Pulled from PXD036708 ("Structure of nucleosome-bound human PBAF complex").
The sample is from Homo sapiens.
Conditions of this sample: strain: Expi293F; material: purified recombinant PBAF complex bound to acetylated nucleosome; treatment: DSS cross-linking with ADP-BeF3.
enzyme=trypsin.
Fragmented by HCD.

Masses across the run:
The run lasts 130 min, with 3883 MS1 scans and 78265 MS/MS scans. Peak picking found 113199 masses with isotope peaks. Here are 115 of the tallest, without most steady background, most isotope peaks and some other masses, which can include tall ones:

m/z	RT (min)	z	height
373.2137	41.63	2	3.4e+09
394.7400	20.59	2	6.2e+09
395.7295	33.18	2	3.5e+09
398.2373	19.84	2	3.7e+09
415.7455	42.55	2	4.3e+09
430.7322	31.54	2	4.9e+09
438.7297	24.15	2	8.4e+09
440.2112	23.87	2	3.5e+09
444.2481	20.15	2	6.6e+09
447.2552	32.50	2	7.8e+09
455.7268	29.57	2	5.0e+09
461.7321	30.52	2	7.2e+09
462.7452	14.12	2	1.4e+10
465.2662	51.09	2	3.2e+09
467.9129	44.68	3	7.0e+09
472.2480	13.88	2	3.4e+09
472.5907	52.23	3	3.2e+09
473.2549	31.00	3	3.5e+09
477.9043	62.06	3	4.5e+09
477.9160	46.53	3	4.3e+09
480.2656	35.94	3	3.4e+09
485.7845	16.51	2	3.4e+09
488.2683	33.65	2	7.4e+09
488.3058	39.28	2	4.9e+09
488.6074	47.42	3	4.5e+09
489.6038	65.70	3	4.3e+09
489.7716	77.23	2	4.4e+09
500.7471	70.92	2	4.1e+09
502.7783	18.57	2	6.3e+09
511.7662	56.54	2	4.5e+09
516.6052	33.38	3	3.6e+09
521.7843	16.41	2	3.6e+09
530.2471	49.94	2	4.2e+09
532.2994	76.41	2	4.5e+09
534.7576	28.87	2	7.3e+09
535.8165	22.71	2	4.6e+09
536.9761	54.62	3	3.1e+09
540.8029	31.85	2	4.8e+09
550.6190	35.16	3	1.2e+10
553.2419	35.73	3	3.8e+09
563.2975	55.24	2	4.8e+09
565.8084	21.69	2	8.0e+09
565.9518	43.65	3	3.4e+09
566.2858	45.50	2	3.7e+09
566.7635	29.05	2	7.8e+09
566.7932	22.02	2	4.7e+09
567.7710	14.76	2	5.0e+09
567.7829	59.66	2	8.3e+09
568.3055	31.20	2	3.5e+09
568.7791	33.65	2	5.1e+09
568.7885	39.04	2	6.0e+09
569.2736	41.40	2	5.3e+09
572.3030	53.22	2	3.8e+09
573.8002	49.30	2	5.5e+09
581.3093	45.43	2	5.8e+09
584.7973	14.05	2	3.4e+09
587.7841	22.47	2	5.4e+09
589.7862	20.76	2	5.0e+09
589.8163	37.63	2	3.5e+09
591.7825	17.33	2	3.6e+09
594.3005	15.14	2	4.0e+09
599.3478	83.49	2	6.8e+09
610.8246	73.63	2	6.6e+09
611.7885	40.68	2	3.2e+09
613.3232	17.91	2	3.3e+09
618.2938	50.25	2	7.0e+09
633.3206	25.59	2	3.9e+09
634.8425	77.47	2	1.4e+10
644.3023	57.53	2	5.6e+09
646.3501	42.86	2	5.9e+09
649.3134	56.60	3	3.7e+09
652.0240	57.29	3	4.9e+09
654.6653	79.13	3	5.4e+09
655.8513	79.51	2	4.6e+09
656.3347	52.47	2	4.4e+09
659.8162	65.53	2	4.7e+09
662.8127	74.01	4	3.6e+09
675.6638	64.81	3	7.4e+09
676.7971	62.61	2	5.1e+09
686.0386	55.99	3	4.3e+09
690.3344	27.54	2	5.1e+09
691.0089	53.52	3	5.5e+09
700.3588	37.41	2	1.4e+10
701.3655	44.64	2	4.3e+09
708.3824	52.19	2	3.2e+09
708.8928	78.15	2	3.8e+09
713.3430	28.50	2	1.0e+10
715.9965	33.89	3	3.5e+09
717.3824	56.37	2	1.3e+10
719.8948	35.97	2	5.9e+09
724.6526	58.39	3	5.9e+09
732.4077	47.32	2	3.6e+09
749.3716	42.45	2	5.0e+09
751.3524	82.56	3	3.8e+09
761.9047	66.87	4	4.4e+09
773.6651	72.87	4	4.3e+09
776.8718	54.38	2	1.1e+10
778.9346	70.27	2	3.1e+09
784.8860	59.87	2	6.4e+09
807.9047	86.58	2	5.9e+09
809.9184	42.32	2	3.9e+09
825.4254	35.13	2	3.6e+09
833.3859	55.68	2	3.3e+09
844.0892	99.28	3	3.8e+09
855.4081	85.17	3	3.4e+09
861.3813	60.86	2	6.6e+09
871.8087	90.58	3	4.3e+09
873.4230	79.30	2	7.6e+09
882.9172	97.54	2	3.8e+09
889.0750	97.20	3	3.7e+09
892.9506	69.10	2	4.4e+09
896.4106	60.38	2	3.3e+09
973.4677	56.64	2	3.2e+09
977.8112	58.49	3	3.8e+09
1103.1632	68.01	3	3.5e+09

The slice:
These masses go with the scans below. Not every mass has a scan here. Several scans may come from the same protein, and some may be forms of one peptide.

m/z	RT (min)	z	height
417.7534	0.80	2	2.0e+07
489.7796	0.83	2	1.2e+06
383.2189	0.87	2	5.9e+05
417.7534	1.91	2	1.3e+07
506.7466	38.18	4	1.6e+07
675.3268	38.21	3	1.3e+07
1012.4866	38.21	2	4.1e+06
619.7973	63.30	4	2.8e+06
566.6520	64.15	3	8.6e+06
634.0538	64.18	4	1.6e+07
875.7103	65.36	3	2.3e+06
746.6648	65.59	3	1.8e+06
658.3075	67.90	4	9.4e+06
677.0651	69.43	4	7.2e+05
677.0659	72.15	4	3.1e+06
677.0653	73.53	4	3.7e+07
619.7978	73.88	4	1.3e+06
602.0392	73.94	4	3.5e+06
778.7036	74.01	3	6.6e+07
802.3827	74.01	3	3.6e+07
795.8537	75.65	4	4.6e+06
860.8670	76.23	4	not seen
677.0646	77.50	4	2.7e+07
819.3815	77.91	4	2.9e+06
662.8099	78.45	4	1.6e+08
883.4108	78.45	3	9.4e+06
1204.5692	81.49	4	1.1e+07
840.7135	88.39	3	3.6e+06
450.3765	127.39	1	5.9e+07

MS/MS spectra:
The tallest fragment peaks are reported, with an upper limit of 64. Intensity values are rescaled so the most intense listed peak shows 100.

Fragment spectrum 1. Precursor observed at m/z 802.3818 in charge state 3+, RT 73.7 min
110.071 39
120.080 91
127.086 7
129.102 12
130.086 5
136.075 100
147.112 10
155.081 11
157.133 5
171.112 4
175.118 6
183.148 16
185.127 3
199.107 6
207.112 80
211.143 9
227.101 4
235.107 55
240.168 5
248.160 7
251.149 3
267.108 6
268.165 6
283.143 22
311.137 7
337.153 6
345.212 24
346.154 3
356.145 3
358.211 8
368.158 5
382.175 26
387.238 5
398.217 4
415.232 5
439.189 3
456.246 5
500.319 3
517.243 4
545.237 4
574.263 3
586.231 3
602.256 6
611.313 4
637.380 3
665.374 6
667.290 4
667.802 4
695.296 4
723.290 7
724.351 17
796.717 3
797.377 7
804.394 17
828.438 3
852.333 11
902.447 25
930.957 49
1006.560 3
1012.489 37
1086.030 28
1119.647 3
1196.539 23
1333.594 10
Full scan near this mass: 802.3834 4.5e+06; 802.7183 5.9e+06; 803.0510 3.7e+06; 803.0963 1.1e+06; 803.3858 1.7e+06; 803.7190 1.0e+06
Labelled peaks:
| m/z | ion |
|---|---|
| 147.112 | y_1 +K |
| 248.160 | y_2 +T |
| 345.212 | y_3 +P |
| 611.313 | y_5 +HE |
| 1196.539 | y_10 |
| 1333.594 | y_11 +H |
| 797.377 | y_13++ +FI |
| 902.447 | y_15++ +PI |
| 930.957 | y_16++ +G |
| 1012.489 | y_17++ +Y |
| 1086.030 | y_18++ +F |
| 724.351 | y_18+++ |
| 235.107 | b_2 +AY |
| 382.175 | b_3 +F |
| 545.237 | b_4 +Y |
| 602.256 | b_5 +G |
| 129.102 | y_1-H2O |
| 130.086 | y_1-NH3 |
| 456.246 | y_4-H2O |
| 207.112 | a_2 |
| 517.243 | a_4 |
| 574.263 | a_5 |
| 127.086 | int GP-CO |
| 155.081 | int GP |
| 171.112 | int PT-CO |
| 183.148 | int PI-CO |
| 199.107 | int PT |
| 211.143 | int PI |
| 227.101 | int PE |
| 251.149 | int IH |
| 267.108 | int EH |
| 268.165 | int GPI |
| 283.143 | int YF-CO |
| 311.137 | int YF |
| 356.145 | int PEE |
| 358.211 | int PIF |
| 368.158 | int FYG |
| 398.217 | int FIH |
| 415.232 | int GPIF |
| 586.231 | int PEETE |
| 723.290 | int PEETEH |
| 110.071 | imm(H) |
| 120.080 | imm(F) |
| 136.075 | imm(Y) |
Potential peptides:
  AYFYGPIFIHPEETEHEPTK (prob. 99%)
Source protein: Protein polybromo-1 (PBRM1, Q86U86)

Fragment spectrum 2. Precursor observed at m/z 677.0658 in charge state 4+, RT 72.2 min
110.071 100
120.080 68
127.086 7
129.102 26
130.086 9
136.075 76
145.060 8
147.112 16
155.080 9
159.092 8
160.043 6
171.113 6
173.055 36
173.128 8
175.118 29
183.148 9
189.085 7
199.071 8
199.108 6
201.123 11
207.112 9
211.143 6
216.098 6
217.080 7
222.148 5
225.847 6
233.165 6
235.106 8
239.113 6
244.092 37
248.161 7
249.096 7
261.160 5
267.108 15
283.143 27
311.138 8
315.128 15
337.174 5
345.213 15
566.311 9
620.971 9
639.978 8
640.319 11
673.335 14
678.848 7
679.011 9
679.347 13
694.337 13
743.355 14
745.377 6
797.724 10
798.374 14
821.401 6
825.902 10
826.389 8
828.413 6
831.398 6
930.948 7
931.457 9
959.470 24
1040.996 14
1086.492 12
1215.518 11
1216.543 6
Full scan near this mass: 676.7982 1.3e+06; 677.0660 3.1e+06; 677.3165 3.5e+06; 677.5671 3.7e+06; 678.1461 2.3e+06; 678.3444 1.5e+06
Labelled peaks:
| m/z | ion |
|---|---|
| 147.112 | y_1 +K |
| 248.161 | y_2 +T |
| 345.213 | y_3 +P |
| 825.902 | y_13++ |
| 930.948 | y_15++ +PI |
| 620.971 | y_15+++ |
| 959.470 | y_16++ +G |
| 639.978 | y_16+++ |
| 1040.996 | y_17++ +Y |
| 694.337 | y_17+++ |
| 743.355 | y_18+++ +F |
| 797.724 | y_19+++ +Y |
| 821.401 | y_20+++ +A |
| 173.055 | b_2 +DG |
| 244.092 | b_3 +A |
| 315.128 | b_4 +A |
| 129.102 | y_1-H2O |
| 130.086 | y_1-NH3 |
| 145.060 | a_2 |
| 216.098 | a_3 |
| 127.086 | int GP-CO |
| 155.080 | int GP |
| 171.113 | int PT-CO |
| 183.148 | int PI-CO |
| 199.108 | int PT |
| 207.112 | int AY-CO |
| 211.143 | int PI |
| 233.165 | int IF-CO |
| 235.106 | int AY |
| 261.160 | int IF |
| 283.143 | int YF-CO |
| 311.138 | int YF |
| 110.071 | imm(H) |
| 120.080 | imm(F) |
| 136.075 | imm(Y) |
| 931.457 | y_15++ M+1 |
Potential peptides:
  DGAAYFYGPIFIHPEETEH(cam)EPTK (prob. 20%)
  DGAAYFYGPIFIH(cam)PEETEHEPTK (prob. 20%)
  DGAAYFYGPIFIHPEETEHE(cam)PTK (prob. 10%)
  DGAAYFYGPIFIHPEETE(cam)HEPTK (prob. 10%)
Source protein: Protein polybromo-1 (PBRM1, Q86U86), if the peptide is right

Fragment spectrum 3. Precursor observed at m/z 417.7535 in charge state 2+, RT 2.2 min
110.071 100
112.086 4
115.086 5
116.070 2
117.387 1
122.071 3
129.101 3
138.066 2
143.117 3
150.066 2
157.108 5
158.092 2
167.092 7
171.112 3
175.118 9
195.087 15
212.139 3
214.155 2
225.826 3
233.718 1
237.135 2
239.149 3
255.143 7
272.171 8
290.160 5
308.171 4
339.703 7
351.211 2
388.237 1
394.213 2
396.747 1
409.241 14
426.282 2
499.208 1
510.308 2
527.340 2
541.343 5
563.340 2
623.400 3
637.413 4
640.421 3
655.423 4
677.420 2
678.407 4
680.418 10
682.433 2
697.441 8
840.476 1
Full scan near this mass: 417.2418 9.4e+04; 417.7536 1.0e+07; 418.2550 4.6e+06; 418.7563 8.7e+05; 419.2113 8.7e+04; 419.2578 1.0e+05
Labelled peaks:
| m/z | ion |
|---|---|
| 175.118 | y_1 +R |
| 272.171 | y_2 +P |
| 527.340 | y_4 +VR |
| 640.421 | y_5 +L |
| 697.441 | y_6 +G |
| 195.087 | b_2 +HG |
| 308.171 | b_3 +L |
| 563.340 | b_5 +VR |
| 157.108 | y_1-H2O |
| 158.092 | y_1-NH3 |
| 255.143 | y_2-NH3 |
| 510.308 | y_4-NH3 |
| 623.400 | y_5-NH3 |
| 680.418 | y_6-NH3 |
| 290.160 | b_3-H2O |
| 167.092 | a_2 |
| 409.241 | precursor-NH3++ |
| 143.117 | int GL-CO |
| 171.112 | int GL |
| 426.282 | int GLVR |
| 110.071 | imm(H) |
| 112.086 | imm(R-NH3) |
Potential peptides:
  HGLVRPR (prob. 98%)
Source protein: Protein polybromo-1 (PBRM1, Q86U86)

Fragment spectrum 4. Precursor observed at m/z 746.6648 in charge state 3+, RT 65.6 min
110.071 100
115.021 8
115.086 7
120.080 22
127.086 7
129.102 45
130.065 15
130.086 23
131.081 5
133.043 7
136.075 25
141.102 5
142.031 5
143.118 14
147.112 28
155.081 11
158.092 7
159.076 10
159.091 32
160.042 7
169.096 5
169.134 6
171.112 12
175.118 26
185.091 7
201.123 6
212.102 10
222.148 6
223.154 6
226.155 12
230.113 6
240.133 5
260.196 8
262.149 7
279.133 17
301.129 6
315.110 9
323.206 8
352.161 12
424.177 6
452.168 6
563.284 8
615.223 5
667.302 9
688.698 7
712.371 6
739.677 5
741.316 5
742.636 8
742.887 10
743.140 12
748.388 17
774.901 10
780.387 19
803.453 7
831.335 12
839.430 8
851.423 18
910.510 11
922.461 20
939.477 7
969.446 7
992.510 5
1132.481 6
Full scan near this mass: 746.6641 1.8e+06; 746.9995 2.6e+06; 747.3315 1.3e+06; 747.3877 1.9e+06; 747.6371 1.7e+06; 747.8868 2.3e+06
Labelled peaks:
| m/z | ion |
|---|---|
| 147.112 | y_1 +K |
| 260.196 | y_2 +L |
| 969.446 | y_7 |
| 155.081 | b_2 +PG |
| 315.110 | b_3 +C(cam) |
| 452.168 | b_4 +H |
| 1132.481 | b_9 |
| 831.335 | b_13++ |
| 129.102 | y_1-H2O |
| 130.086 | y_1-NH3 |
| 127.086 | a_2 |
| 424.177 | a_4 |
| 110.071 | imm(H) |
| 120.080 | imm(F) |
| 133.043 | imm(C(cam)) |
| 136.075 | imm(Y) |
| 159.091 | imm(W) |
Potential peptides:
  PGC(cam)HYFEQLHYNDMWLK (prob. 99%)
Source protein: Protein polybromo-1 (PBRM1, Q86U86)

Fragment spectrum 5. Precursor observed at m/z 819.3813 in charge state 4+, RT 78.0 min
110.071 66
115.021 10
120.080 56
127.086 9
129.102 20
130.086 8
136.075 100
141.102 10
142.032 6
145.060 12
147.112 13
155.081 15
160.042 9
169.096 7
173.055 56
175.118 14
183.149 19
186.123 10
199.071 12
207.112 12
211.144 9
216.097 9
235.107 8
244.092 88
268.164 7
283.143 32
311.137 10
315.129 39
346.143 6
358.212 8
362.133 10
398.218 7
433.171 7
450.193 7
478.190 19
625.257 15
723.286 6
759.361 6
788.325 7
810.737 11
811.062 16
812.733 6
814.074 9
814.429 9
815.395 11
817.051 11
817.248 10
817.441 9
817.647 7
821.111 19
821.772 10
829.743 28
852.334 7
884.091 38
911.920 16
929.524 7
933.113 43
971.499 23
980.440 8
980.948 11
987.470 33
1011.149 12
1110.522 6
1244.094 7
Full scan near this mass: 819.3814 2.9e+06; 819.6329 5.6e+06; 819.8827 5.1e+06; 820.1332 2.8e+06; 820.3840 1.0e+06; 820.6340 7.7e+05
Labelled peaks:
| m/z | ion |
|---|---|
| 147.112 | y_1 +K |
| 971.499 | y_7 |
| 911.920 | y_14++ |
| 980.440 | y_15++ +H |
| 1110.522 | y_17++ +FI |
| 810.737 | y_19+++ +PI |
| 1244.094 | y_20++ +G |
| 829.743 | y_20+++ |
| 884.091 | y_21+++ +Y |
| 933.113 | y_22+++ +F |
| 987.470 | y_23+++ +Y |
| 1011.149 | y_24+++ +A |
| 173.055 | b_2 +DG |
| 244.092 | b_3 +A |
| 315.129 | b_4 +A |
| 478.190 | b_5 +Y |
| 625.257 | b_6 +F |
| 788.325 | b_7 +Y |
| 129.102 | y_1-H2O |
| 130.086 | y_1-NH3 |
| 145.060 | a_2 |
| 216.097 | a_3 |
| 127.086 | int GP-CO |
| 155.081 | int GP |
| 183.149 | int PI-CO |
| 207.112 | int AY-CO |
| 211.144 | int PI |
| 235.107 | int AY |
| 268.164 | int GPI |
| 283.143 | int YF-CO |
| 311.137 | int YF |
| 358.212 | int PIF |
| 398.218 | int FIH |
| 110.071 | imm(H) |
| 120.080 | imm(F) |
| 136.075 | imm(Y) |
| 980.948 | y_15++ M+1 |
Potential peptides:
  DGAAYFYGPIFIHPEETEHEPTK(cam)MFYK (prob. 25%)
  DGAAYFYGPIFIHPEETEHEPTKM(cam)FYK (prob. 15%)
Source protein: Protein polybromo-1 (PBRM1, Q86U86), if the peptide is right

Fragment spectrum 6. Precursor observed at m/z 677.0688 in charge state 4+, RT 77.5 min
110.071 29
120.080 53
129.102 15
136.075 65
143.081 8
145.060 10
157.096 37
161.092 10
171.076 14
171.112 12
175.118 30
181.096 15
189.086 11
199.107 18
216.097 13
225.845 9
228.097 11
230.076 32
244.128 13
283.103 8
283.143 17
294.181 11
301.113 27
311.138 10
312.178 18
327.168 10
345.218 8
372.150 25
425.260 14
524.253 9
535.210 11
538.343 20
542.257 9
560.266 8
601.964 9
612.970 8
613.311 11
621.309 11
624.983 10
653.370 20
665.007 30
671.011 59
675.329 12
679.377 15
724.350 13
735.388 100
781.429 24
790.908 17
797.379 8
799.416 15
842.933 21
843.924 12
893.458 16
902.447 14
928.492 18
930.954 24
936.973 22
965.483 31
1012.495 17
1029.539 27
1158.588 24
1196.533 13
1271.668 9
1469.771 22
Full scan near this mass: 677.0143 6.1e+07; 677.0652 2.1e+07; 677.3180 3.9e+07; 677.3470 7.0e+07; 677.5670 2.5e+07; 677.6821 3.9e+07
Labelled peaks:
| m/z | ion |
|---|---|
| 1196.533 | y_10 |
| 797.379 | y_13++ +FIH |
| 902.447 | y_15++ +PI |
| 601.964 | y_15+++ |
| 930.954 | y_16++ +G |
| 1012.495 | y_17++ +Y |
| 675.329 | y_17+++ |
| 724.350 | y_18+++ +F |
| 230.076 | b_2 +(cam)-DG |
| 301.113 | b_3 +A |
| 372.150 | b_4 +A |
| 535.210 | b_5 +Y |
| 129.102 | y_1-H2O |
| 283.103 | b_3-H2O |
| 145.060 | a_1 |
| 110.071 | imm(H) |
| 120.080 | imm(F) |
| 136.075 | imm(Y) |
Potential peptides:
  (cam)-DGAAYFYGPIFIHPEETEHEPTK (prob. 25%)
  D(cam)GAAYFYGPIFIHPEETEHEPTK (prob. 10%)
Source protein: Protein polybromo-1 (PBRM1, Q86U86), if the peptide is right

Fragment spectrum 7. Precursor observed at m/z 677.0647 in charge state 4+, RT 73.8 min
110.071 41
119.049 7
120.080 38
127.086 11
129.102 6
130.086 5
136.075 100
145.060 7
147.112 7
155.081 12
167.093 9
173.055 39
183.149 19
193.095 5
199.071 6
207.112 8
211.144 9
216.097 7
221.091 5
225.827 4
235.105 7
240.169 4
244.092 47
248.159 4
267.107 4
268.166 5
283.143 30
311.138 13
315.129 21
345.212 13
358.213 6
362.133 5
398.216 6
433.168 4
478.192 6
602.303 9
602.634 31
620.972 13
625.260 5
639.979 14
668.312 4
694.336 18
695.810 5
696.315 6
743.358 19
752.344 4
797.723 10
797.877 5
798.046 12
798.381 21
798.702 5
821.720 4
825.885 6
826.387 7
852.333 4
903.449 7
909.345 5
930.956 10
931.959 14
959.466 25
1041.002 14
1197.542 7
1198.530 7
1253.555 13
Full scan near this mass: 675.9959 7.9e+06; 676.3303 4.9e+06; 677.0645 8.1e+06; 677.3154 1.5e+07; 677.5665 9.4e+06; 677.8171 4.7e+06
Labelled peaks:
| m/z | ion |
|---|---|
| 147.112 | y_1 +K |
| 248.159 | y_2 +T |
| 345.212 | y_3 +P |
| 1253.555 | y_10 |
| 695.810 | y_11++ +H |
| 825.885 | y_13++ +FI |
| 930.956 | y_15++ +PI |
| 620.972 | y_15+++ |
| 959.466 | y_16++ +G |
| 639.979 | y_16+++ |
| 1041.002 | y_17++ +Y |
| 694.336 | y_17+++ |
| 743.358 | y_18+++ +F |
| 173.055 | b_2 +DG |
| 244.092 | b_3 +A |
| 315.129 | b_4 +A |
| 478.192 | b_5 +Y |
| 625.260 | b_6 +F |
| 129.102 | y_1-H2O |
| 130.086 | y_1-NH3 |
| 145.060 | a_2 |
| 216.097 | a_3 |
| 127.086 | int GP-CO |
| 155.081 | int GP |
| 183.149 | int PI-CO |
| 193.095 | int YG-CO |
| 207.112 | int AY-CO |
| 211.144 | int PI |
| 221.091 | int YG |
| 235.105 | int AY |
| 268.166 | int GPI |
| 283.143 | int YF-CO |
| 311.138 | int YF |
| 358.213 | int PIF |
| 398.216 | int FIH |
| 110.071 | imm(H) |
| 120.080 | imm(F) |
| 136.075 | imm(Y) |
| 696.315 | y_11++ M+1 |
| 826.387 | y_13++ M+1 |
Potential peptides:
  DGAAYFYGPIFIHPEETEH(cam)EPTK (prob. 30%)
  DGAAYFYGPIFIHPEETEHE(cam)PTK (prob. 10%)
  DGAAYFYGPIFIHPEETE(cam)HEPTK (prob. 10%)
  DGAAYFYGPIFIHPE(cam)ETEHEPTK (prob. 10%)
Source protein: Protein polybromo-1 (PBRM1, Q86U86), if the peptide is right

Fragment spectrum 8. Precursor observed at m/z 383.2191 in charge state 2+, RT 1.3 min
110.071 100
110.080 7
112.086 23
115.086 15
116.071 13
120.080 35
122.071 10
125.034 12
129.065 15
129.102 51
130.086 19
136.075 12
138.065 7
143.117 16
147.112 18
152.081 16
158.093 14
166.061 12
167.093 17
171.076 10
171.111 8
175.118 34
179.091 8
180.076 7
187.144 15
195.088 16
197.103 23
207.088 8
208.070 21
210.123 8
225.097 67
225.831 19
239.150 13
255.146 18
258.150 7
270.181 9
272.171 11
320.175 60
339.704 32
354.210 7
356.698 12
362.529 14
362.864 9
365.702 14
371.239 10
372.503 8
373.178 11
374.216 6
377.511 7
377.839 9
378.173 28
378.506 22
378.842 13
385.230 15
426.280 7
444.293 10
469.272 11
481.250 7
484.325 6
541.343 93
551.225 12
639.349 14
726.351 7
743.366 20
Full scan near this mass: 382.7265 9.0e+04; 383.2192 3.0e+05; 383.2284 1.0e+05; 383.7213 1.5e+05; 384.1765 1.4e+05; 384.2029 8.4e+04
Labelled peaks:
| m/z | ion |
|---|---|
| 116.071 | y_1 +P |
| 272.171 | y_2 +R |
| 371.239 | y_3 +V |
| 484.325 | y_4 +L |
| 541.343 | y_5 +G |
| 339.704 | y_6++ +H |
| 225.097 | b_2 +SH |
| 255.146 | y_2-NH3 |
| 354.210 | y_3-NH3 |
| 207.088 | b_2-H2O |
| 197.103 | a_2 |
| 374.216 | precursor-H2O++ |
| 270.181 | int GLV |
| 426.280 | int GLVR |
| 110.071 | imm(H) |
| 112.086 | imm(R-NH3) |
Potential peptides:
  SHGLVRP (prob. 99%)
Source protein: Protein polybromo-1 (PBRM1, Q86U86)

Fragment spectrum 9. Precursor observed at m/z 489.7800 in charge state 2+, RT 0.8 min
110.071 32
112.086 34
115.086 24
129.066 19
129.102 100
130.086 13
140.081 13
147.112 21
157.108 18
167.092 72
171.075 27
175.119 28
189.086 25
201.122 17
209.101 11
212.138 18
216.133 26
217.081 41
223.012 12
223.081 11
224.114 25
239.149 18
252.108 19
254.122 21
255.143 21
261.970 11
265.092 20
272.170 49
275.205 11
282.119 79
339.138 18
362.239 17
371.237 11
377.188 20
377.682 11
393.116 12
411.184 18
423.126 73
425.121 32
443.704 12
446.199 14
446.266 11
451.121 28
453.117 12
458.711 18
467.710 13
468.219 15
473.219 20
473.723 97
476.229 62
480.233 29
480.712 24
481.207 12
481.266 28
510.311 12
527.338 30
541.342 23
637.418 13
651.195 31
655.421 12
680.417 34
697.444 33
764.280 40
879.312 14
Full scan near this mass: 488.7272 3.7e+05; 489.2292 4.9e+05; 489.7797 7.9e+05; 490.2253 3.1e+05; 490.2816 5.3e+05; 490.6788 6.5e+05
Compared with scan 3, this peptide measures about 144.05 Da heavier. Shared peaks include that scan's y_1, y_2, y_4 and y_6. Shifted by that mass: that scan's b_2 to 339.138 (b_3 here).
Labelled peaks:
| m/z | ion |
|---|---|
| 175.119 | y_1 +R |
| 272.170 | y_2 +P |
| 527.338 | y_4 +VR |
| 697.444 | y_6 +GL |
| 446.266 | y_7++ +H(cam) |
| 282.119 | b_2 +SH(cam) |
| 339.138 | b_3 +G |
| 157.108 | y_1-H2O |
| 255.143 | y_2-NH3 |
| 510.311 | y_4-NH3 |
| 680.417 | y_6-NH3 |
| 254.122 | a_2 |
| 481.266 | precursor-NH3++ |
| 110.071 | imm(H) |
| 112.086 | imm(R-NH3) |
Potential peptides:
  SH(cam)GLVRPR (prob. 65%)
  (cam)-SHGLVRPR (prob. 5%)
Source protein: Protein polybromo-1 (PBRM1, Q86U86), if the peptide is right

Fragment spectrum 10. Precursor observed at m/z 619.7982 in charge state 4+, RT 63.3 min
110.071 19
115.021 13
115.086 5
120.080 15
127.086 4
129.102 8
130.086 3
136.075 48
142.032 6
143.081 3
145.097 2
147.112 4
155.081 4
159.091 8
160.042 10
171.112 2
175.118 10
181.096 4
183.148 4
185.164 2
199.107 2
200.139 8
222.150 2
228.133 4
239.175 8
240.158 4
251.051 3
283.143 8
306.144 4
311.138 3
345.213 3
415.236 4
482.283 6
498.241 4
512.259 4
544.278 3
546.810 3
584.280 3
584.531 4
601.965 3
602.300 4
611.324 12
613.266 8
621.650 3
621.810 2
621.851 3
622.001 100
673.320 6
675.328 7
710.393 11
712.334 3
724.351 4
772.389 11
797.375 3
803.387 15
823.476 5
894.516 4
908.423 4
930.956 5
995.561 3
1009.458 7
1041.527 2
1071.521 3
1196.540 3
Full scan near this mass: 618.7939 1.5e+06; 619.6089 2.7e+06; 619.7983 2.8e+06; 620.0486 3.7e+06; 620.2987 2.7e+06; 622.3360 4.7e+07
Compared with scan 1, this peptide measures about 71.04 Da heavier. The peaks in common include that scan's y_1, y_3, y_10, y_13++, y_16++ and y_18+++. Moved by the same mass: scan 1's b_2 to 306.144 (b_3 here).
Labelled peaks:
| m/z | ion |
|---|---|
| 147.112 | y_1 +K |
| 345.213 | y_3 +PT |
| 1196.540 | y_10 |
| 797.375 | y_13++ +FIH |
| 601.965 | y_15+++ +PI |
| 930.956 | y_16++ +G |
| 675.328 | y_17+++ +Y |
| 724.351 | y_18+++ +F |
| 584.280 | y_19++++ +Y |
| 143.081 | b_2 +AA |
| 306.144 | b_3 +Y |
| 129.102 | y_1-H2O |
| 130.086 | y_1-NH3 |
| 115.086 | a_2 |
| 415.236 | int GPIF |
| 110.071 | imm(H) |
| 120.080 | imm(F) |
| 136.075 | imm(Y) |
| 584.531 | y_19++++ M+1 |
| 602.300 | y_15+++ M+1 |
Potential peptides:
  AAYFYGPIFIHPEETEHEPTK (prob. 95%)
Source protein: Protein polybromo-1 (PBRM1, Q86U86)

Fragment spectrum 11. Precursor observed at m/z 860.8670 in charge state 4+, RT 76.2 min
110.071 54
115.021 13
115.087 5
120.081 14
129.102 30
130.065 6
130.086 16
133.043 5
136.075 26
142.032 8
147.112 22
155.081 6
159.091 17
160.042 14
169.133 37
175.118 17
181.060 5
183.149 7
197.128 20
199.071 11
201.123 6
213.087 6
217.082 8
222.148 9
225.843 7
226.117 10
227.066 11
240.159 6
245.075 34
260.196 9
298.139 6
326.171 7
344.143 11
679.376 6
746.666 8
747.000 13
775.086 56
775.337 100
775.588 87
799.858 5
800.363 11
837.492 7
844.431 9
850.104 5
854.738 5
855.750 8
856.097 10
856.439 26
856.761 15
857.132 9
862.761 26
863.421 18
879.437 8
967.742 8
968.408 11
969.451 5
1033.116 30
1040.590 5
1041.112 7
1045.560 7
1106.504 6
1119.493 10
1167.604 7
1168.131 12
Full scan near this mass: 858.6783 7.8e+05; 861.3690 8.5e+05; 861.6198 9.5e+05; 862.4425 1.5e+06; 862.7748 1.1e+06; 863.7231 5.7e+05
Relative to scan 4, the neutral mass is about 1202.47 Da heavier. The peaks in common include scan 4's y_1, y_2 and y_7.
Labelled peaks:
| m/z | ion |
|---|---|
| 147.112 | y_1 +K |
| 260.196 | y_2 +L |
| 969.451 | y_7 |
| 1106.504 | y_8 +H |
| 1119.493 | y_17++ |
| 746.666 | y_17+++ |
| 967.742 | y_23+++ |
| 1033.116 | y_25+++ +PV |
| 775.086 | y_25++++ |
| 245.075 | b_2 +ED |
| 344.143 | b_3 +V |
| 129.102 | y_1-H2O |
| 130.086 | y_1-NH3 |
| 227.066 | b_2-H2O |
| 217.082 | a_2 |
| 326.171 | int PVE |
| 110.071 | imm(H) |
| 120.081 | imm(F) |
| 133.043 | imm(C(cam)) |
| 136.075 | imm(Y) |
| 159.091 | imm(W) |
| 747.000 | y_17+++ M+1 |
| 775.337 | y_25++++ M+1 |
| 775.588 | y_25++++ M+2 |
Potential peptides:
  EDVPVEM(ox)SNGEPGC(cam)HYFEQLHYNDMWLK (prob. 90%)
Source protein: Protein polybromo-1 (PBRM1, Q86U86)

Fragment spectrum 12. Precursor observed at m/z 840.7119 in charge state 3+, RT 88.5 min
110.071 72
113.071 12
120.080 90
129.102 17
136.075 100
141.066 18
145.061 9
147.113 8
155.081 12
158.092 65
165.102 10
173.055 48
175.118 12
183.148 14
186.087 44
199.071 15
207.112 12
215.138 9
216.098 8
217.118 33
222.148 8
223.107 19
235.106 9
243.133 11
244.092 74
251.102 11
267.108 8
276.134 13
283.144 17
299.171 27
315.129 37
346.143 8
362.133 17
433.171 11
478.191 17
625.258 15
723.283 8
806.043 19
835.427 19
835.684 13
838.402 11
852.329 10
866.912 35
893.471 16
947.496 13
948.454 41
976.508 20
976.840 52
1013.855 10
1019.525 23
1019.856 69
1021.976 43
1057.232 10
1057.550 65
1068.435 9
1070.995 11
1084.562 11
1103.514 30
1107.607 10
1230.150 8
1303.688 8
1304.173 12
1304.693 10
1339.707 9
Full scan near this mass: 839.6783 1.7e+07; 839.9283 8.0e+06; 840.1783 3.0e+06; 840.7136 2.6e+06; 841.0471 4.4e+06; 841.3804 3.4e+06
Labelled peaks:
| m/z | ion |
|---|---|
| 217.118 | y_2 +PT |
| 1068.435 | y_9 |
| 838.402 | y_14++ |
| 866.912 | y_15++ +G |
| 1021.976 | y_17++ +FY |
| 1103.514 | y_18++ +Y |
| 173.055 | b_2 +DG |
| 244.092 | b_3 +A |
| 315.129 | b_4 +A |
| 478.191 | b_5 +Y |
| 625.258 | b_6 +F |
| 145.061 | a_2 |
| 216.098 | a_3 |
| 155.081 | int GP |
| 207.112 | int AY-CO |
| 235.106 | int AY |
| 267.108 | int EH |
| 110.071 | imm(H) |
| 120.080 | imm(F) |
| 136.075 | imm(Y) |
Potential peptides:
  DGAAYFYGPIFIHPEETEHEPT (prob. 90%)
Source protein: Protein polybromo-1 (PBRM1, Q86U86)

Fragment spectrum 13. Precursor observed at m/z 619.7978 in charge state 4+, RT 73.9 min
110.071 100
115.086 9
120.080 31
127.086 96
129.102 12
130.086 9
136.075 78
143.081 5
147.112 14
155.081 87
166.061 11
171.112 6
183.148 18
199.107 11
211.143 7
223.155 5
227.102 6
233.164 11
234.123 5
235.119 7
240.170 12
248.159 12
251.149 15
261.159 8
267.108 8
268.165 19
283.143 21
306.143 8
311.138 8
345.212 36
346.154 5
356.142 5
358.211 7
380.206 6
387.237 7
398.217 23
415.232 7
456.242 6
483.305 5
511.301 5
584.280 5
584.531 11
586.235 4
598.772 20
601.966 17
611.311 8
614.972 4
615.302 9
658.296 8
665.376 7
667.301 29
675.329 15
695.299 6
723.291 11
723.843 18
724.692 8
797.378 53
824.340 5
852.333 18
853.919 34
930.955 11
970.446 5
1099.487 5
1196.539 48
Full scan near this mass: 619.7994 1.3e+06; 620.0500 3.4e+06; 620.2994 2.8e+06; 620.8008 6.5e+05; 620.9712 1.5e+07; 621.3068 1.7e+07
The same precursor as scan 10, but 11 min later. Recurring here: scan 10's y_1, y_3, y_10, y_13++, y_15+++, y_16++, y_17+++ and y_19++++.
Labelled peaks:
| m/z | ion |
|---|---|
| 147.112 | y_1 +K |
| 248.159 | y_2 +T |
| 345.212 | y_3 +P |
| 611.311 | y_5 +HE |
| 970.446 | y_8 +ETE |
| 1099.487 | y_9 +E |
| 1196.539 | y_10 +P |
| 598.772 | y_10++ |
| 667.301 | y_11++ +H |
| 723.843 | y_12++ +I |
| 797.378 | y_13++ +F |
| 853.919 | y_14++ +I |
| 601.966 | y_15+++ +P |
| 930.955 | y_16++ +G |
| 675.329 | y_17+++ +Y |
| 584.280 | y_19++++ +YF |
| 143.081 | b_2 +AA |
| 306.143 | b_3 +Y |
| 129.102 | y_1-H2O |
| 130.086 | y_1-NH3 |
| 456.242 | y_4-H2O |
| 658.296 | y_11-H2O++ |
| 115.086 | a_2 |
| 615.302 | precursor-H2O++++ |
| 127.086 | int GP-CO |
| 155.081 | int GP |
| 171.112 | int PT-CO |
| 183.148 | int PI-CO |
| 199.107 | int PT |
| 211.143 | int PI |
| 223.155 | int IH-CO |
| 227.102 | int PE |
| 233.164 | int IF-CO |
| 235.119 | int HP |
| 251.149 | int IH |
| 261.159 | int IF |
| 267.108 | int EH |
| 268.165 | int GPI |
| 283.143 | int YF-CO |
| 311.138 | int YF |
| 356.142 | int PEE |
| 358.211 | int PIF |
| 398.217 | int FIH |
| 415.232 | int GPIF |
| 511.301 | int IFIH |
| 586.235 | int PEETE |
| 723.291 | int PEETEH |
| 110.071 | imm(H) |
| 120.080 | imm(F) |
| 136.075 | imm(Y) |
| 584.531 | y_19++++ M+1 |
Potential peptides:
  AAYFYGPIFIHPEETEHEPTK (prob. 99%)
Source protein: Protein polybromo-1 (PBRM1, Q86U86)

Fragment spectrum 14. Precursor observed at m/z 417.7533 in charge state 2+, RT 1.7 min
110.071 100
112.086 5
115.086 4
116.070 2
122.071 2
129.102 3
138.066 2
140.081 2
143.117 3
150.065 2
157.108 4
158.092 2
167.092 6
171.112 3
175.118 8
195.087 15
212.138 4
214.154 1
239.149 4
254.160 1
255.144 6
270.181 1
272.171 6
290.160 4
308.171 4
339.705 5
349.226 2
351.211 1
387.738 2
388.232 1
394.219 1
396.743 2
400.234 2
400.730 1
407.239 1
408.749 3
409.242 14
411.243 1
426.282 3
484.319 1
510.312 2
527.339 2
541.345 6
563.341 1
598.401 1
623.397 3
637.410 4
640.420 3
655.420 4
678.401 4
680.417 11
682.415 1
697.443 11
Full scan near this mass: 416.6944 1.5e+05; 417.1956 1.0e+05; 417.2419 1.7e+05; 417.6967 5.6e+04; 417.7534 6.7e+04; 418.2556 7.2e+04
Same precursor as scan 3. Shared peaks include that scan's b_2, b_3, b_5, y_1, y_2, y_4, y_5 and y_6.
Labelled peaks:
| m/z | ion |
|---|---|
| 175.118 | y_1 +R |
| 272.171 | y_2 +P |
| 527.339 | y_4 +VR |
| 640.420 | y_5 +L |
| 697.443 | y_6 +G |
| 349.226 | y_6++ |
| 195.087 | b_2 +HG |
| 308.171 | b_3 +L |
| 407.239 | b_4 +V |
| 563.341 | b_5 +R |
| 157.108 | y_1-H2O |
| 158.092 | y_1-NH3 |
| 254.160 | y_2-H2O |
| 255.144 | y_2-NH3 |
| 411.243 | y_3-NH3 |
| 510.312 | y_4-NH3 |
| 623.397 | y_5-NH3 |
| 680.417 | y_6-NH3 |
| 290.160 | b_3-H2O |
| 167.092 | a_2 |
| 408.749 | precursor-H2O++ |
| 409.242 | precursor-NH3++ |
| 143.117 | int GL-CO |
| 171.112 | int GL |
| 270.181 | int GLV |
| 426.282 | int GLVR |
| 110.071 | imm(H) |
| 112.086 | imm(R-NH3) |
Potential peptides:
  HGLVRPR (prob. 99%)
Source protein: Protein polybromo-1 (PBRM1, Q86U86)

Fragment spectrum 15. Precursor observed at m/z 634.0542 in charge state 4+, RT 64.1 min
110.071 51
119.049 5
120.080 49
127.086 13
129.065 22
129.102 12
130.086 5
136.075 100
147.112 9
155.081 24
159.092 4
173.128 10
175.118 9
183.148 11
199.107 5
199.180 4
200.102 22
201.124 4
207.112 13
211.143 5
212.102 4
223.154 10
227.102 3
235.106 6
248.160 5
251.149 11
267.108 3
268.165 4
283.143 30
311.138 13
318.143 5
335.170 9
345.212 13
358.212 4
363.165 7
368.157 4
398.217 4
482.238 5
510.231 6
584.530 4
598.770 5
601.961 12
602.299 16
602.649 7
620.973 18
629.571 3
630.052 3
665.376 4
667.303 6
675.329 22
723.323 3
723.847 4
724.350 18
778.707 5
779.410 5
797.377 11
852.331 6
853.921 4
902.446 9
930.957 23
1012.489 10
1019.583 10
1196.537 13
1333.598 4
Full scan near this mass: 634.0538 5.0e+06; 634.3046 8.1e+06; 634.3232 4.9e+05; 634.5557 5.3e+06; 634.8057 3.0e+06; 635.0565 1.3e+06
Relative to scan 10, the neutral mass is about 57.02 Da heavier. Shared peaks include that scan's y_1, y_3, y_10, y_13++, y_15+++, y_16++, y_17+++ and y_18+++. Shifted by that mass: scan 10's b_2 to 200.102 (b_3 here), b_3 to 363.165 (b_4 here).
Labelled peaks:
| m/z | ion |
|---|---|
| 147.112 | y_1 +K |
| 248.160 | y_2 +T |
| 345.212 | y_3 +P |
| 1196.537 | y_10 |
| 598.770 | y_10++ |
| 1333.598 | y_11 +H |
| 667.303 | y_11++ |
| 723.847 | y_12++ +I |
| 797.377 | y_13++ +F |
| 853.921 | y_14++ +I |
| 902.446 | y_15++ +P |
| 601.961 | y_15+++ |
| 930.957 | y_16++ +G |
| 620.973 | y_16+++ |
| 1012.489 | y_17++ +Y |
| 675.329 | y_17+++ |
| 724.350 | y_18+++ +F |
| 778.707 | y_19+++ +Y |
| 129.065 | b_2 +GA |
| 200.102 | b_3 +A |
| 363.165 | b_4 +Y |
| 510.231 | b_5 +F |
| 129.102 | y_1-H2O |
| 130.086 | y_1-NH3 |
| 723.323 | y_6-NH3 |
| 335.170 | a_4 |
| 482.238 | a_5 |
| 127.086 | int GP-CO |
| 155.081 | int GP |
| 183.148 | int PI-CO |
| 199.107 | int PT |
| 207.112 | int AY-CO |
| 211.143 | int PI |
| 223.154 | int IH-CO |
| 227.102 | int PE |
| 235.106 | int AY |
| 251.149 | int IH |
| 267.108 | int EH |
| 268.165 | int GPI |
| 283.143 | int YF-CO |
| 311.138 | int YF |
| 318.143 | int YGP |
| 358.212 | int PIF |
| 368.157 | int FYG |
| 398.217 | int FIH |
| 110.071 | imm(H) |
| 120.080 | imm(F) |
| 136.075 | imm(Y) |
| 602.299 | y_15+++ M+1 |
Potential peptides:
  GAAYFYGPIFIHPEETEHEPTK (prob. 99%)
Source protein: Protein polybromo-1 (PBRM1, Q86U86)

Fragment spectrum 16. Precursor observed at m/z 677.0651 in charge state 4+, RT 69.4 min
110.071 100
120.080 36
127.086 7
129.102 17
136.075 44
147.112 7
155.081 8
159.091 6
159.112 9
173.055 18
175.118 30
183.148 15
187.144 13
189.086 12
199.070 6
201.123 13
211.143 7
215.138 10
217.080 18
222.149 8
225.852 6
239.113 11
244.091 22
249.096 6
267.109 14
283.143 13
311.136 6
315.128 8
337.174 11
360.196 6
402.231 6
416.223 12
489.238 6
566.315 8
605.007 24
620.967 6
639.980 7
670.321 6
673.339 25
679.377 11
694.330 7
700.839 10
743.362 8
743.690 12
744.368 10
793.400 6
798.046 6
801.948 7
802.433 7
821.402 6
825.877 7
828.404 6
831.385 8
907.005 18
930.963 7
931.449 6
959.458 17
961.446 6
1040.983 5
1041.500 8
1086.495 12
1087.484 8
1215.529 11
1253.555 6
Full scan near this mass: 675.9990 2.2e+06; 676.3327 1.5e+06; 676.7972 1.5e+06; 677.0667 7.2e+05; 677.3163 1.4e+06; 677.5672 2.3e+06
Labelled peaks:
| m/z | ion |
|---|---|
| 147.112 | y_1 +K |
| 1253.555 | y_10 |
| 825.877 | y_13++ +FIH |
| 930.963 | y_15++ +PI |
| 620.967 | y_15+++ |
| 959.458 | y_16++ +G |
| 639.980 | y_16+++ |
| 1040.983 | y_17++ +Y |
| 694.330 | y_17+++ |
| 743.362 | y_18+++ +F |
| 821.402 | y_20+++ +AY |
| 173.055 | b_2 +DG |
| 244.091 | b_3 +A |
| 315.128 | b_4 +A |
| 129.102 | y_1-H2O |
| 110.071 | imm(H) |
| 120.080 | imm(F) |
| 136.075 | imm(Y) |
| 743.690 | y_18+++ M+1 |
Potential peptides:
  DGAAYFYGPIFIHPEETEH(cam)EPTK (prob. 15%)
  DGAAYFYGPIFIHPEETE(cam)HEPTK (prob. 5%)
  DGAAYFYGPIFIHPE(cam)ETEHEPTK (prob. 5%)
  DGAAYFYGPIFIHPEE(cam)TEHEPTK (prob. 5%)
Source protein: Protein polybromo-1 (PBRM1, Q86U86), if the peptide is right

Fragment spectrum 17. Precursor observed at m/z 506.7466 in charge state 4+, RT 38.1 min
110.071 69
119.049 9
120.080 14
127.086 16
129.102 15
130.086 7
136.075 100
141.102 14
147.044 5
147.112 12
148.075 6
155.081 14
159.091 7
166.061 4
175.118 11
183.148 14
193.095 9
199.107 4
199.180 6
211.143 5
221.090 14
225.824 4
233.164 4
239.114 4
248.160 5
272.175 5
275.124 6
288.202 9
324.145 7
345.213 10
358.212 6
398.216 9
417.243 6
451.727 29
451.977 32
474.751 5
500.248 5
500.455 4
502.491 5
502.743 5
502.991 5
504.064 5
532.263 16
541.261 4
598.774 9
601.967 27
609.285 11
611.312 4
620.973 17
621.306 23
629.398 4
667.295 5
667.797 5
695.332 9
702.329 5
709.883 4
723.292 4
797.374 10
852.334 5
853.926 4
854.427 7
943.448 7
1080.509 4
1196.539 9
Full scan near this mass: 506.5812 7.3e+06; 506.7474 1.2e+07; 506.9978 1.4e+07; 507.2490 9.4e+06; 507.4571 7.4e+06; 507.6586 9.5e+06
Relative to scan 1, the neutral mass is about 381.17 Da lighter. Shared peaks include scan 1's y_1, y_2, y_3, y_5, y_10 and y_13++. Moved by the same mass: that scan's b_5 to 221.090 (b_2 here).
Labelled peaks:
| m/z | ion |
|---|---|
| 147.112 | y_1 +K |
| 248.160 | y_2 +T |
| 345.213 | y_3 +P |
| 611.312 | y_5 +HE |
| 1196.539 | y_10 |
| 598.774 | y_10++ |
| 797.374 | y_13++ +FIH |
| 853.926 | y_14++ +I |
| 601.967 | y_15+++ +P |
| 451.727 | y_15++++ |
| 620.973 | y_16+++ +G |
| 221.090 | b_2 +YG |
| 129.102 | y_1-H2O |
| 130.086 | y_1-NH3 |
| 193.095 | a_2 |
| 502.491 | precursor-NH3++++ |
| 127.086 | int GP-CO |
| 155.081 | int GP |
| 183.148 | int PI-CO |
| 199.107 | int PT |
| 211.143 | int PI |
| 358.212 | int PIF |
| 398.216 | int FIH |
| 723.292 | int PEETEH |
| 110.071 | imm(H) |
| 120.080 | imm(F) |
| 136.075 | imm(Y) |
| 451.977 | y_15++++ M+1 |
| 502.743 | precursor-NH3++++ M+1 |
| 502.991 | precursor-NH3++++ M+2 |
| 621.306 | y_16+++ M+1 |
| 854.427 | y_14++ M+1 |
Potential peptides:
  YGPIFIHPEETEHEPTK (prob. 99%)
Source protein: Protein polybromo-1 (PBRM1, Q86U86)

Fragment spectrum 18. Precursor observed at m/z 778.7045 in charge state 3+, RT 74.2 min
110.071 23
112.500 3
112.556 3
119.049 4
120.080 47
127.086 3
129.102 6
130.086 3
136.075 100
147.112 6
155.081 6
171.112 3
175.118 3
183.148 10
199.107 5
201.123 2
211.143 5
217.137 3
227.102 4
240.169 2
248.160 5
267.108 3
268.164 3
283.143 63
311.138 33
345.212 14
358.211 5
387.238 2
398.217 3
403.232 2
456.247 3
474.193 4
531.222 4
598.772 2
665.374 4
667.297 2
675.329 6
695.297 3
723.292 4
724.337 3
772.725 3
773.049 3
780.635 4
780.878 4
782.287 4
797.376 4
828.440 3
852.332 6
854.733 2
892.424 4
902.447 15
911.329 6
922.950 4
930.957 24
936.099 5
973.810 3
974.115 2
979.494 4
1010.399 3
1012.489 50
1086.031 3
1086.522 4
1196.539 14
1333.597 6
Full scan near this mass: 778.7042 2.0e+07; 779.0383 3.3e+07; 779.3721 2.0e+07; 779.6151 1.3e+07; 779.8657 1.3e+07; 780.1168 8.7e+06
Compared with scan 1, the neutral mass is about 71.03 Da lighter. The two peak together, so the shorter may have broken off the longer in the ion source. Shared peaks include scan 1's y_3, y_10, y_11, y_13++, y_15++, y_16++, y_17++ and y_18++. Shifted by that mass: that scan's b_3 to 311.138 (b_2 here), b_5 to 531.222 (b_4 here).
Labelled peaks:
| m/z | ion |
|---|---|
| 147.112 | y_1 +K |
| 248.160 | y_2 +T |
| 345.212 | y_3 +P |
| 1196.539 | y_10 |
| 598.772 | y_10++ |
| 1333.597 | y_11 +H |
| 667.297 | y_11++ |
| 797.376 | y_13++ +FI |
| 902.447 | y_15++ +PI |
| 930.957 | y_16++ +G |
| 1012.489 | y_17++ +Y |
| 675.329 | y_17+++ |
| 1086.031 | y_18++ +F |
| 311.138 | b_2 +YF |
| 531.222 | b_4 +YG |
| 129.102 | y_1-H2O |
| 130.086 | y_1-NH3 |
| 456.247 | y_4-H2O |
| 283.143 | a_2 |
| 127.086 | int GP-CO |
| 155.081 | int GP |
| 171.112 | int PT-CO |
| 183.148 | int PI-CO |
| 199.107 | int PT |
| 211.143 | int PI |
| 227.102 | int PE |
| 267.108 | int EH |
| 268.164 | int GPI |
| 358.211 | int PIF |
| 398.217 | int FIH |
| 723.292 | int PEETEH |
| 110.071 | imm(H) |
| 120.080 | imm(F) |
| 136.075 | imm(Y) |
Potential peptides:
  YFYGPIFIHPEETEHEPTK (prob. 99%)
Source protein: Protein polybromo-1 (PBRM1, Q86U86)

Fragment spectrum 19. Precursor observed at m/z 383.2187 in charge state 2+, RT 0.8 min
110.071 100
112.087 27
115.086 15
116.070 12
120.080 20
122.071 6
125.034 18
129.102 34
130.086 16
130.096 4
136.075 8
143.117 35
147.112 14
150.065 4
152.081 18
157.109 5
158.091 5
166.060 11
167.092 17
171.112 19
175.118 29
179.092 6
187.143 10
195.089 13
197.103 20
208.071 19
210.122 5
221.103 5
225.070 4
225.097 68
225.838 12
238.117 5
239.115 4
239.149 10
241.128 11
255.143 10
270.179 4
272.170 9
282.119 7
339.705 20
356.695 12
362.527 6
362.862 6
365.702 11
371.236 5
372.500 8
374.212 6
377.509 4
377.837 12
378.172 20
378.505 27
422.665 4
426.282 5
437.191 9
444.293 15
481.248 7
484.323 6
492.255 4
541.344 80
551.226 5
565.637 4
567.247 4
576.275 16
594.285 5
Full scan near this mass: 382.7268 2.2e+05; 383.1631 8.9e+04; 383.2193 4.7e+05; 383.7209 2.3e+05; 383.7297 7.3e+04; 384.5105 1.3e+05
Same precursor as scan 8. The peaks in common include scan 8's b_2, y_1, y_2, y_3, y_4, y_5 and y_6++.
Labelled peaks:
| m/z | ion |
|---|---|
| 116.070 | y_1 +P |
| 272.170 | y_2 +R |
| 371.236 | y_3 +V |
| 484.323 | y_4 +L |
| 541.344 | y_5 +G |
| 339.705 | y_6++ +H |
| 225.097 | b_2 +SH |
| 282.119 | b_3 +G |
| 255.143 | y_2-NH3 |
| 197.103 | a_2 |
| 374.212 | precursor-H2O++ |
| 270.179 | int GLV |
| 426.282 | int GLVR |
| 110.071 | imm(H) |
| 112.087 | imm(R-NH3) |
Potential peptides:
  SHGLVRP (prob. 99%)
Source protein: Protein polybromo-1 (PBRM1, Q86U86)

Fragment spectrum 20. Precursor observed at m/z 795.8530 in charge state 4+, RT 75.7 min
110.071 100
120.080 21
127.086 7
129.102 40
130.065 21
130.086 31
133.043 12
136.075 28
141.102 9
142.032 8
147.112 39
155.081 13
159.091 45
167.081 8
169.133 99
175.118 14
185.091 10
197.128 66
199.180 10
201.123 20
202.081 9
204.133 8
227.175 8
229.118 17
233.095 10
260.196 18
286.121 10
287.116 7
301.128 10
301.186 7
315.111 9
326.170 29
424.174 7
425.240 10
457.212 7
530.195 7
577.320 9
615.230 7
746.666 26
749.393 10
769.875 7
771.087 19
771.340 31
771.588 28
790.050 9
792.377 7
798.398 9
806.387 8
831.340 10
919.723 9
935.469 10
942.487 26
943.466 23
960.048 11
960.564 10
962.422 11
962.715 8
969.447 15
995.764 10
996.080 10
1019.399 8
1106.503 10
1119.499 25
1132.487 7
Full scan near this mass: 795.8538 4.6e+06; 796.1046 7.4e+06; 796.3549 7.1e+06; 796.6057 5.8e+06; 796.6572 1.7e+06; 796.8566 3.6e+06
Relative to scan 4, this peptide measures about 942.41 Da heavier. Recurring here: that scan's y_1, y_2 and y_7.
Labelled peaks:
| m/z | ion |
|---|---|
| 147.112 | y_1 +K |
| 260.196 | y_2 +L |
| 577.320 | y_4 +MW |
| 806.387 | y_6 +ND |
| 969.447 | y_7 +Y |
| 1106.503 | y_8 +H |
| 1119.499 | y_17++ |
| 746.666 | y_17+++ |
| 771.087 | y_25++++ |
| 197.128 | b_2 +VP |
| 425.240 | b_4 +VE |
| 129.102 | y_1-H2O |
| 130.086 | y_1-NH3 |
| 169.133 | a_2 |
| 127.086 | int PG-CO |
| 155.081 | int PG |
| 201.123 | int VE-CO |
| 202.081 | int SN |
| 229.118 | int VE |
| 301.128 | int HY |
| 315.111 | int PGC(cam) |
| 326.170 | int PVE |
| 457.212 | int PVEM |
| 530.195 | int HYND |
| 615.230 | int PGC(cam)HY |
| 110.071 | imm(H) |
| 120.080 | imm(F) |
| 133.043 | imm(C(cam)) |
| 136.075 | imm(Y) |
| 159.091 | imm(W) |
| 771.340 | y_25++++ M+1 |
| 771.588 | y_25++++ M+2 |
Potential peptides:
  VPVEMSNGEPGC(cam)HYFEQLHYNDMWLK (prob. 90%)
Source protein: Protein polybromo-1 (PBRM1, Q86U86)

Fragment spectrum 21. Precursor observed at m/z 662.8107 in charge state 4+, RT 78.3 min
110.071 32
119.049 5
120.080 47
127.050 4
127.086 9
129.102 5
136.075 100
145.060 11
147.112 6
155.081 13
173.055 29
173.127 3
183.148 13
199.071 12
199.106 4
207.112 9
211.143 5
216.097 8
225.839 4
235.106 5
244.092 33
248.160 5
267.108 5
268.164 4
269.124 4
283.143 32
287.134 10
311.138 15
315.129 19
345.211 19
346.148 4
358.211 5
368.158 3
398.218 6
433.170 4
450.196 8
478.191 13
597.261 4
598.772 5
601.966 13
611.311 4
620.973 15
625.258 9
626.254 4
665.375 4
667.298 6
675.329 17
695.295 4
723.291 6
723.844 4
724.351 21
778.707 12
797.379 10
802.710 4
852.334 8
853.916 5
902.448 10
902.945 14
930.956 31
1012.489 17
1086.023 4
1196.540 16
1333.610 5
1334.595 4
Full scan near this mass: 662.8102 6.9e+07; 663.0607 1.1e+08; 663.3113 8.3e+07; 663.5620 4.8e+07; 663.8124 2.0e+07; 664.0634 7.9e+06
Compared with scan 15, the neutral mass is about 115.03 Da heavier. Shared peaks include scan 15's y_15++, y_15+++, y_16++, y_16+++, y_17++, y_17+++, y_18+++ and y_19+++. Moved by the same mass: scan 15's b_2 to 244.092 (b_3 here), b_3 to 315.129 (b_4 here), b_4 to 478.191 (b_5 here), b_5 to 625.258 (b_6 here).
Labelled peaks:
| m/z | ion |
|---|---|
| 147.112 | y_1 +K |
| 248.160 | y_2 +T |
| 345.211 | y_3 +P |
| 611.311 | y_5 +HE |
| 1196.540 | y_10 |
| 598.772 | y_10++ |
| 667.298 | y_11++ +H |
| 723.844 | y_12++ +I |
| 797.379 | y_13++ +F |
| 853.916 | y_14++ +I |
| 902.448 | y_15++ +P |
| 601.966 | y_15+++ |
| 930.956 | y_16++ +G |
| 620.973 | y_16+++ |
| 1012.489 | y_17++ +Y |
| 675.329 | y_17+++ |
| 1086.023 | y_18++ +F |
| 724.351 | y_18+++ |
| 778.707 | y_19+++ +Y |
| 173.055 | b_2 +DG |
| 244.092 | b_3 +A |
| 315.129 | b_4 +A |
| 478.191 | b_5 +Y |
| 625.258 | b_6 +F |
| 129.102 | y_1-H2O |
| 145.060 | a_2 |
| 216.097 | a_3 |
| 287.134 | a_4 |
| 450.196 | a_5 |
| 597.261 | a_6 |
| 127.086 | int GP-CO |
| 155.081 | int GP |
| 183.148 | int PI-CO |
| 199.106 | int PT |
| 207.112 | int AY-CO |
| 211.143 | int PI |
| 235.106 | int AY |
| 267.108 | int EH |
| 268.164 | int GPI |
| 283.143 | int YF-CO |
| 311.138 | int YF |
| 358.211 | int PIF |
| 368.158 | int FYG |
| 398.218 | int FIH |
| 723.291 | int PEETEH |
| 110.071 | imm(H) |
| 120.080 | imm(F) |
| 136.075 | imm(Y) |
| 902.945 | y_15++ M+1 |
Potential peptides:
  DGAAYFYGPIFIHPEETEHEPTK (prob. 99%)
Source protein: Protein polybromo-1 (PBRM1, Q86U86)

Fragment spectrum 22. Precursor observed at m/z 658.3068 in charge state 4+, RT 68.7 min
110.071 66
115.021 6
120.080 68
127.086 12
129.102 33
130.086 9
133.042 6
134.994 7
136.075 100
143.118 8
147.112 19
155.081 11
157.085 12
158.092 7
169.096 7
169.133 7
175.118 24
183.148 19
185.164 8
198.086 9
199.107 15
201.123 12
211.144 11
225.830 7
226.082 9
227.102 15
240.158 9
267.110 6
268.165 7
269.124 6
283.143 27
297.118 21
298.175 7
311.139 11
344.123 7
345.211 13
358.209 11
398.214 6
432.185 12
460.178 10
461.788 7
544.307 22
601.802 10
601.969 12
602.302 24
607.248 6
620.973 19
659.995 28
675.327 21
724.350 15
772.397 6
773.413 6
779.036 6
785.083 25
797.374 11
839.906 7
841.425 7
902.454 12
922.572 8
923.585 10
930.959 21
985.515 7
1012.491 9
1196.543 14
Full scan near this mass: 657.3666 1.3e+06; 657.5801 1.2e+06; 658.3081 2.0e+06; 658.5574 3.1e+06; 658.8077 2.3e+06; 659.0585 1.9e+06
Labelled peaks:
| m/z | ion |
|---|---|
| 147.112 | y_1 +K |
| 345.211 | y_3 +PT |
| 1196.543 | y_10 |
| 797.374 | y_13++ +FIH |
| 902.454 | y_15++ +PI |
| 601.969 | y_15+++ |
| 930.959 | y_16++ +G |
| 620.973 | y_16+++ |
| 1012.491 | y_17++ +Y |
| 675.327 | y_17+++ |
| 724.350 | y_18+++ +F |
| 226.082 | b_3 +D(-h2o)GA |
| 297.118 | b_4 +A |
| 460.178 | b_5 +Y |
| 607.248 | b_6 +F |
| 129.102 | y_1-H2O |
| 130.086 | y_1-NH3 |
| 198.086 | a_3 |
| 269.124 | a_4 |
| 432.185 | a_5 |
| 127.086 | int GP-CO |
| 155.081 | int GP |
| 183.148 | int PI-CO |
| 199.107 | int PT |
| 211.144 | int PI |
| 227.102 | int PE |
| 267.110 | int EH |
| 268.165 | int GPI |
| 283.143 | int YF-CO |
| 311.139 | int YF |
| 358.209 | int PIF |
| 110.071 | imm(H) |
| 120.080 | imm(F) |
| 136.075 | imm(Y) |
| 602.302 | y_15+++ M+1 |
Potential peptides:
  D(-h2o)GAAYFYGPIFIHPEETEHEPTK (prob. 40%)
Source protein: Protein polybromo-1 (PBRM1, Q86U86), if the peptide is right

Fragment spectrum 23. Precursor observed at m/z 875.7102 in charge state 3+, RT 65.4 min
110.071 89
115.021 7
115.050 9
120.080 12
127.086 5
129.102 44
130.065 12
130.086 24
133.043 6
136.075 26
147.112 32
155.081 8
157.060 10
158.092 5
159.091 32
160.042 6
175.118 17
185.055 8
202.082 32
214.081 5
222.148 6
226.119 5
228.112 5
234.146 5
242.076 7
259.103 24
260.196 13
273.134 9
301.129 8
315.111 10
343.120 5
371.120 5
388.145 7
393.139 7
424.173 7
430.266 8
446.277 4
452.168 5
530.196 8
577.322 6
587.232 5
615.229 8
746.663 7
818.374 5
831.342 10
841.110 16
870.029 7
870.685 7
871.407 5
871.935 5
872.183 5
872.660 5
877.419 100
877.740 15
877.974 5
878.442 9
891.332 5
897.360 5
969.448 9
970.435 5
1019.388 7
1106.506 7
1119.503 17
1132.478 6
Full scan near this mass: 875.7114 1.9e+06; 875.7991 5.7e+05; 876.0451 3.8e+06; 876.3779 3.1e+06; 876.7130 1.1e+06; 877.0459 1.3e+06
Against scan 4, this peptide measures about 387.14 Da heavier. The peaks in common include that scan's y_1, y_2 and y_7.
Labelled peaks:
| m/z | ion |
|---|---|
| 147.112 | y_1 +K |
| 260.196 | y_2 +L |
| 446.277 | y_3 +W |
| 969.448 | y_7 |
| 1106.506 | y_8 +H |
| 1119.503 | y_17++ |
| 202.082 | b_2 +SN |
| 259.103 | b_3 +G |
| 388.145 | b_4 +E |
| 129.102 | y_1-H2O |
| 130.086 | y_1-NH3 |
| 185.055 | b_2-NH3 |
| 242.076 | b_3-NH3 |
| 371.120 | b_4-NH3 |
| 870.029 | precursor-NH3+++ |
| 127.086 | int PG-CO |
| 155.081 | int PG |
| 273.134 | int HY-CO |
| 301.129 | int HY |
| 315.111 | int PGC(cam) |
| 393.139 | int YND |
| 452.168 | int PGC(cam)H |
| 530.196 | int HYND |
| 615.229 | int PGC(cam)HY |
| 110.071 | imm(H) |
| 120.080 | imm(F) |
| 133.043 | imm(C(cam)) |
| 136.075 | imm(Y) |
| 159.091 | imm(W) |
Potential peptides:
  SNGEPGC(cam)HYFEQLHYNDMWLK (prob. 90%)
Source protein: Protein polybromo-1 (PBRM1, Q86U86)

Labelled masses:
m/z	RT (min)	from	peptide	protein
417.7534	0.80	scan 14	HGLVRPR	PBRM1
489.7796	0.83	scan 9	SH(cam)GLVRPR (uncertain)	PBRM1, if the peptide is right
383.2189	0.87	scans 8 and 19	SHGLVRP	PBRM1
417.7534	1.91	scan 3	HGLVRPR	PBRM1
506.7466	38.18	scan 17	YGPIFIHPEETEHEPTK	PBRM1
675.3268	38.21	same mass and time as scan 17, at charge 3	YGPIFIHPEETEHEPTK	PBRM1
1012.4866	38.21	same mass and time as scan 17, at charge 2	YGPIFIHPEETEHEPTK	PBRM1
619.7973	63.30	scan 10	AAYFYGPIFIHPEETEHEPTK	PBRM1
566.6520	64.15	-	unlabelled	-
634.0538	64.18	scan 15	GAAYFYGPIFIHPEETEHEPTK	PBRM1
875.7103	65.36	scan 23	SNGEPGC(cam)HYFEQLHYNDMWLK	PBRM1
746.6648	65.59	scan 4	PGC(cam)HYFEQLHYNDMWLK	PBRM1
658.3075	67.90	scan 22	D(-h2o)GAAYFYGPIFIHPEETEHEPTK (only a guess)	PBRM1, if the peptide is right
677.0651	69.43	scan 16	DGAAYFYGPIFIHPEETEH(cam)EPTK (only a guess)	PBRM1, if the peptide is right
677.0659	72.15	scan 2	DGAAYFYGPIFIHPEETEH(cam)EPTK (only a guess)	PBRM1, if the peptide is right
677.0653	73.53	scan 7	DGAAYFYGPIFIHPEETEH(cam)EPTK (only a guess)	PBRM1, if the peptide is right
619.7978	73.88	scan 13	AAYFYGPIFIHPEETEHEPTK	PBRM1
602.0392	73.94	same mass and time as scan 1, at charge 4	AYFYGPIFIHPEETEHEPTK	PBRM1
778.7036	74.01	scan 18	YFYGPIFIHPEETEHEPTK	PBRM1
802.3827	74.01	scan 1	AYFYGPIFIHPEETEHEPTK	PBRM1
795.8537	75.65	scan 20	VPVEMSNGEPGC(cam)HYFEQLHYNDMWLK	PBRM1
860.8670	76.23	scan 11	EDVPVEM(ox)SNGEPGC(cam)HYFEQLHYNDMWLK	PBRM1
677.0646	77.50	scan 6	(cam)-DGAAYFYGPIFIHPEETEHEPTK (only a guess)	PBRM1, if the peptide is right
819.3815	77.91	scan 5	DGAAYFYGPIFIHPEETEHEPTK(cam)MFYK (only a guess)	PBRM1, if the peptide is right
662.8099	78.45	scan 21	DGAAYFYGPIFIHPEETEHEPTK	PBRM1
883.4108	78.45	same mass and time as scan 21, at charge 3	DGAAYFYGPIFIHPEETEHEPTK	PBRM1
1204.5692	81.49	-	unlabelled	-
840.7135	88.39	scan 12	DGAAYFYGPIFIHPEETEHEPT	PBRM1
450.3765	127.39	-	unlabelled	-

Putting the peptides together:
- Scans 1, 3, 4, 8, 10, 11, 12, 13, 14, 15, 17, 18, 19, 20, 21 and 23: 13 peptides of Protein polybromo-1 (PBRM1, Q86U86). These scans cover residues 1132-1159, 1168-1175 and 1186-1208 of its 1689 residues. Scans 2, 5, 6, 7, 9, 16 and 22 may belong here too.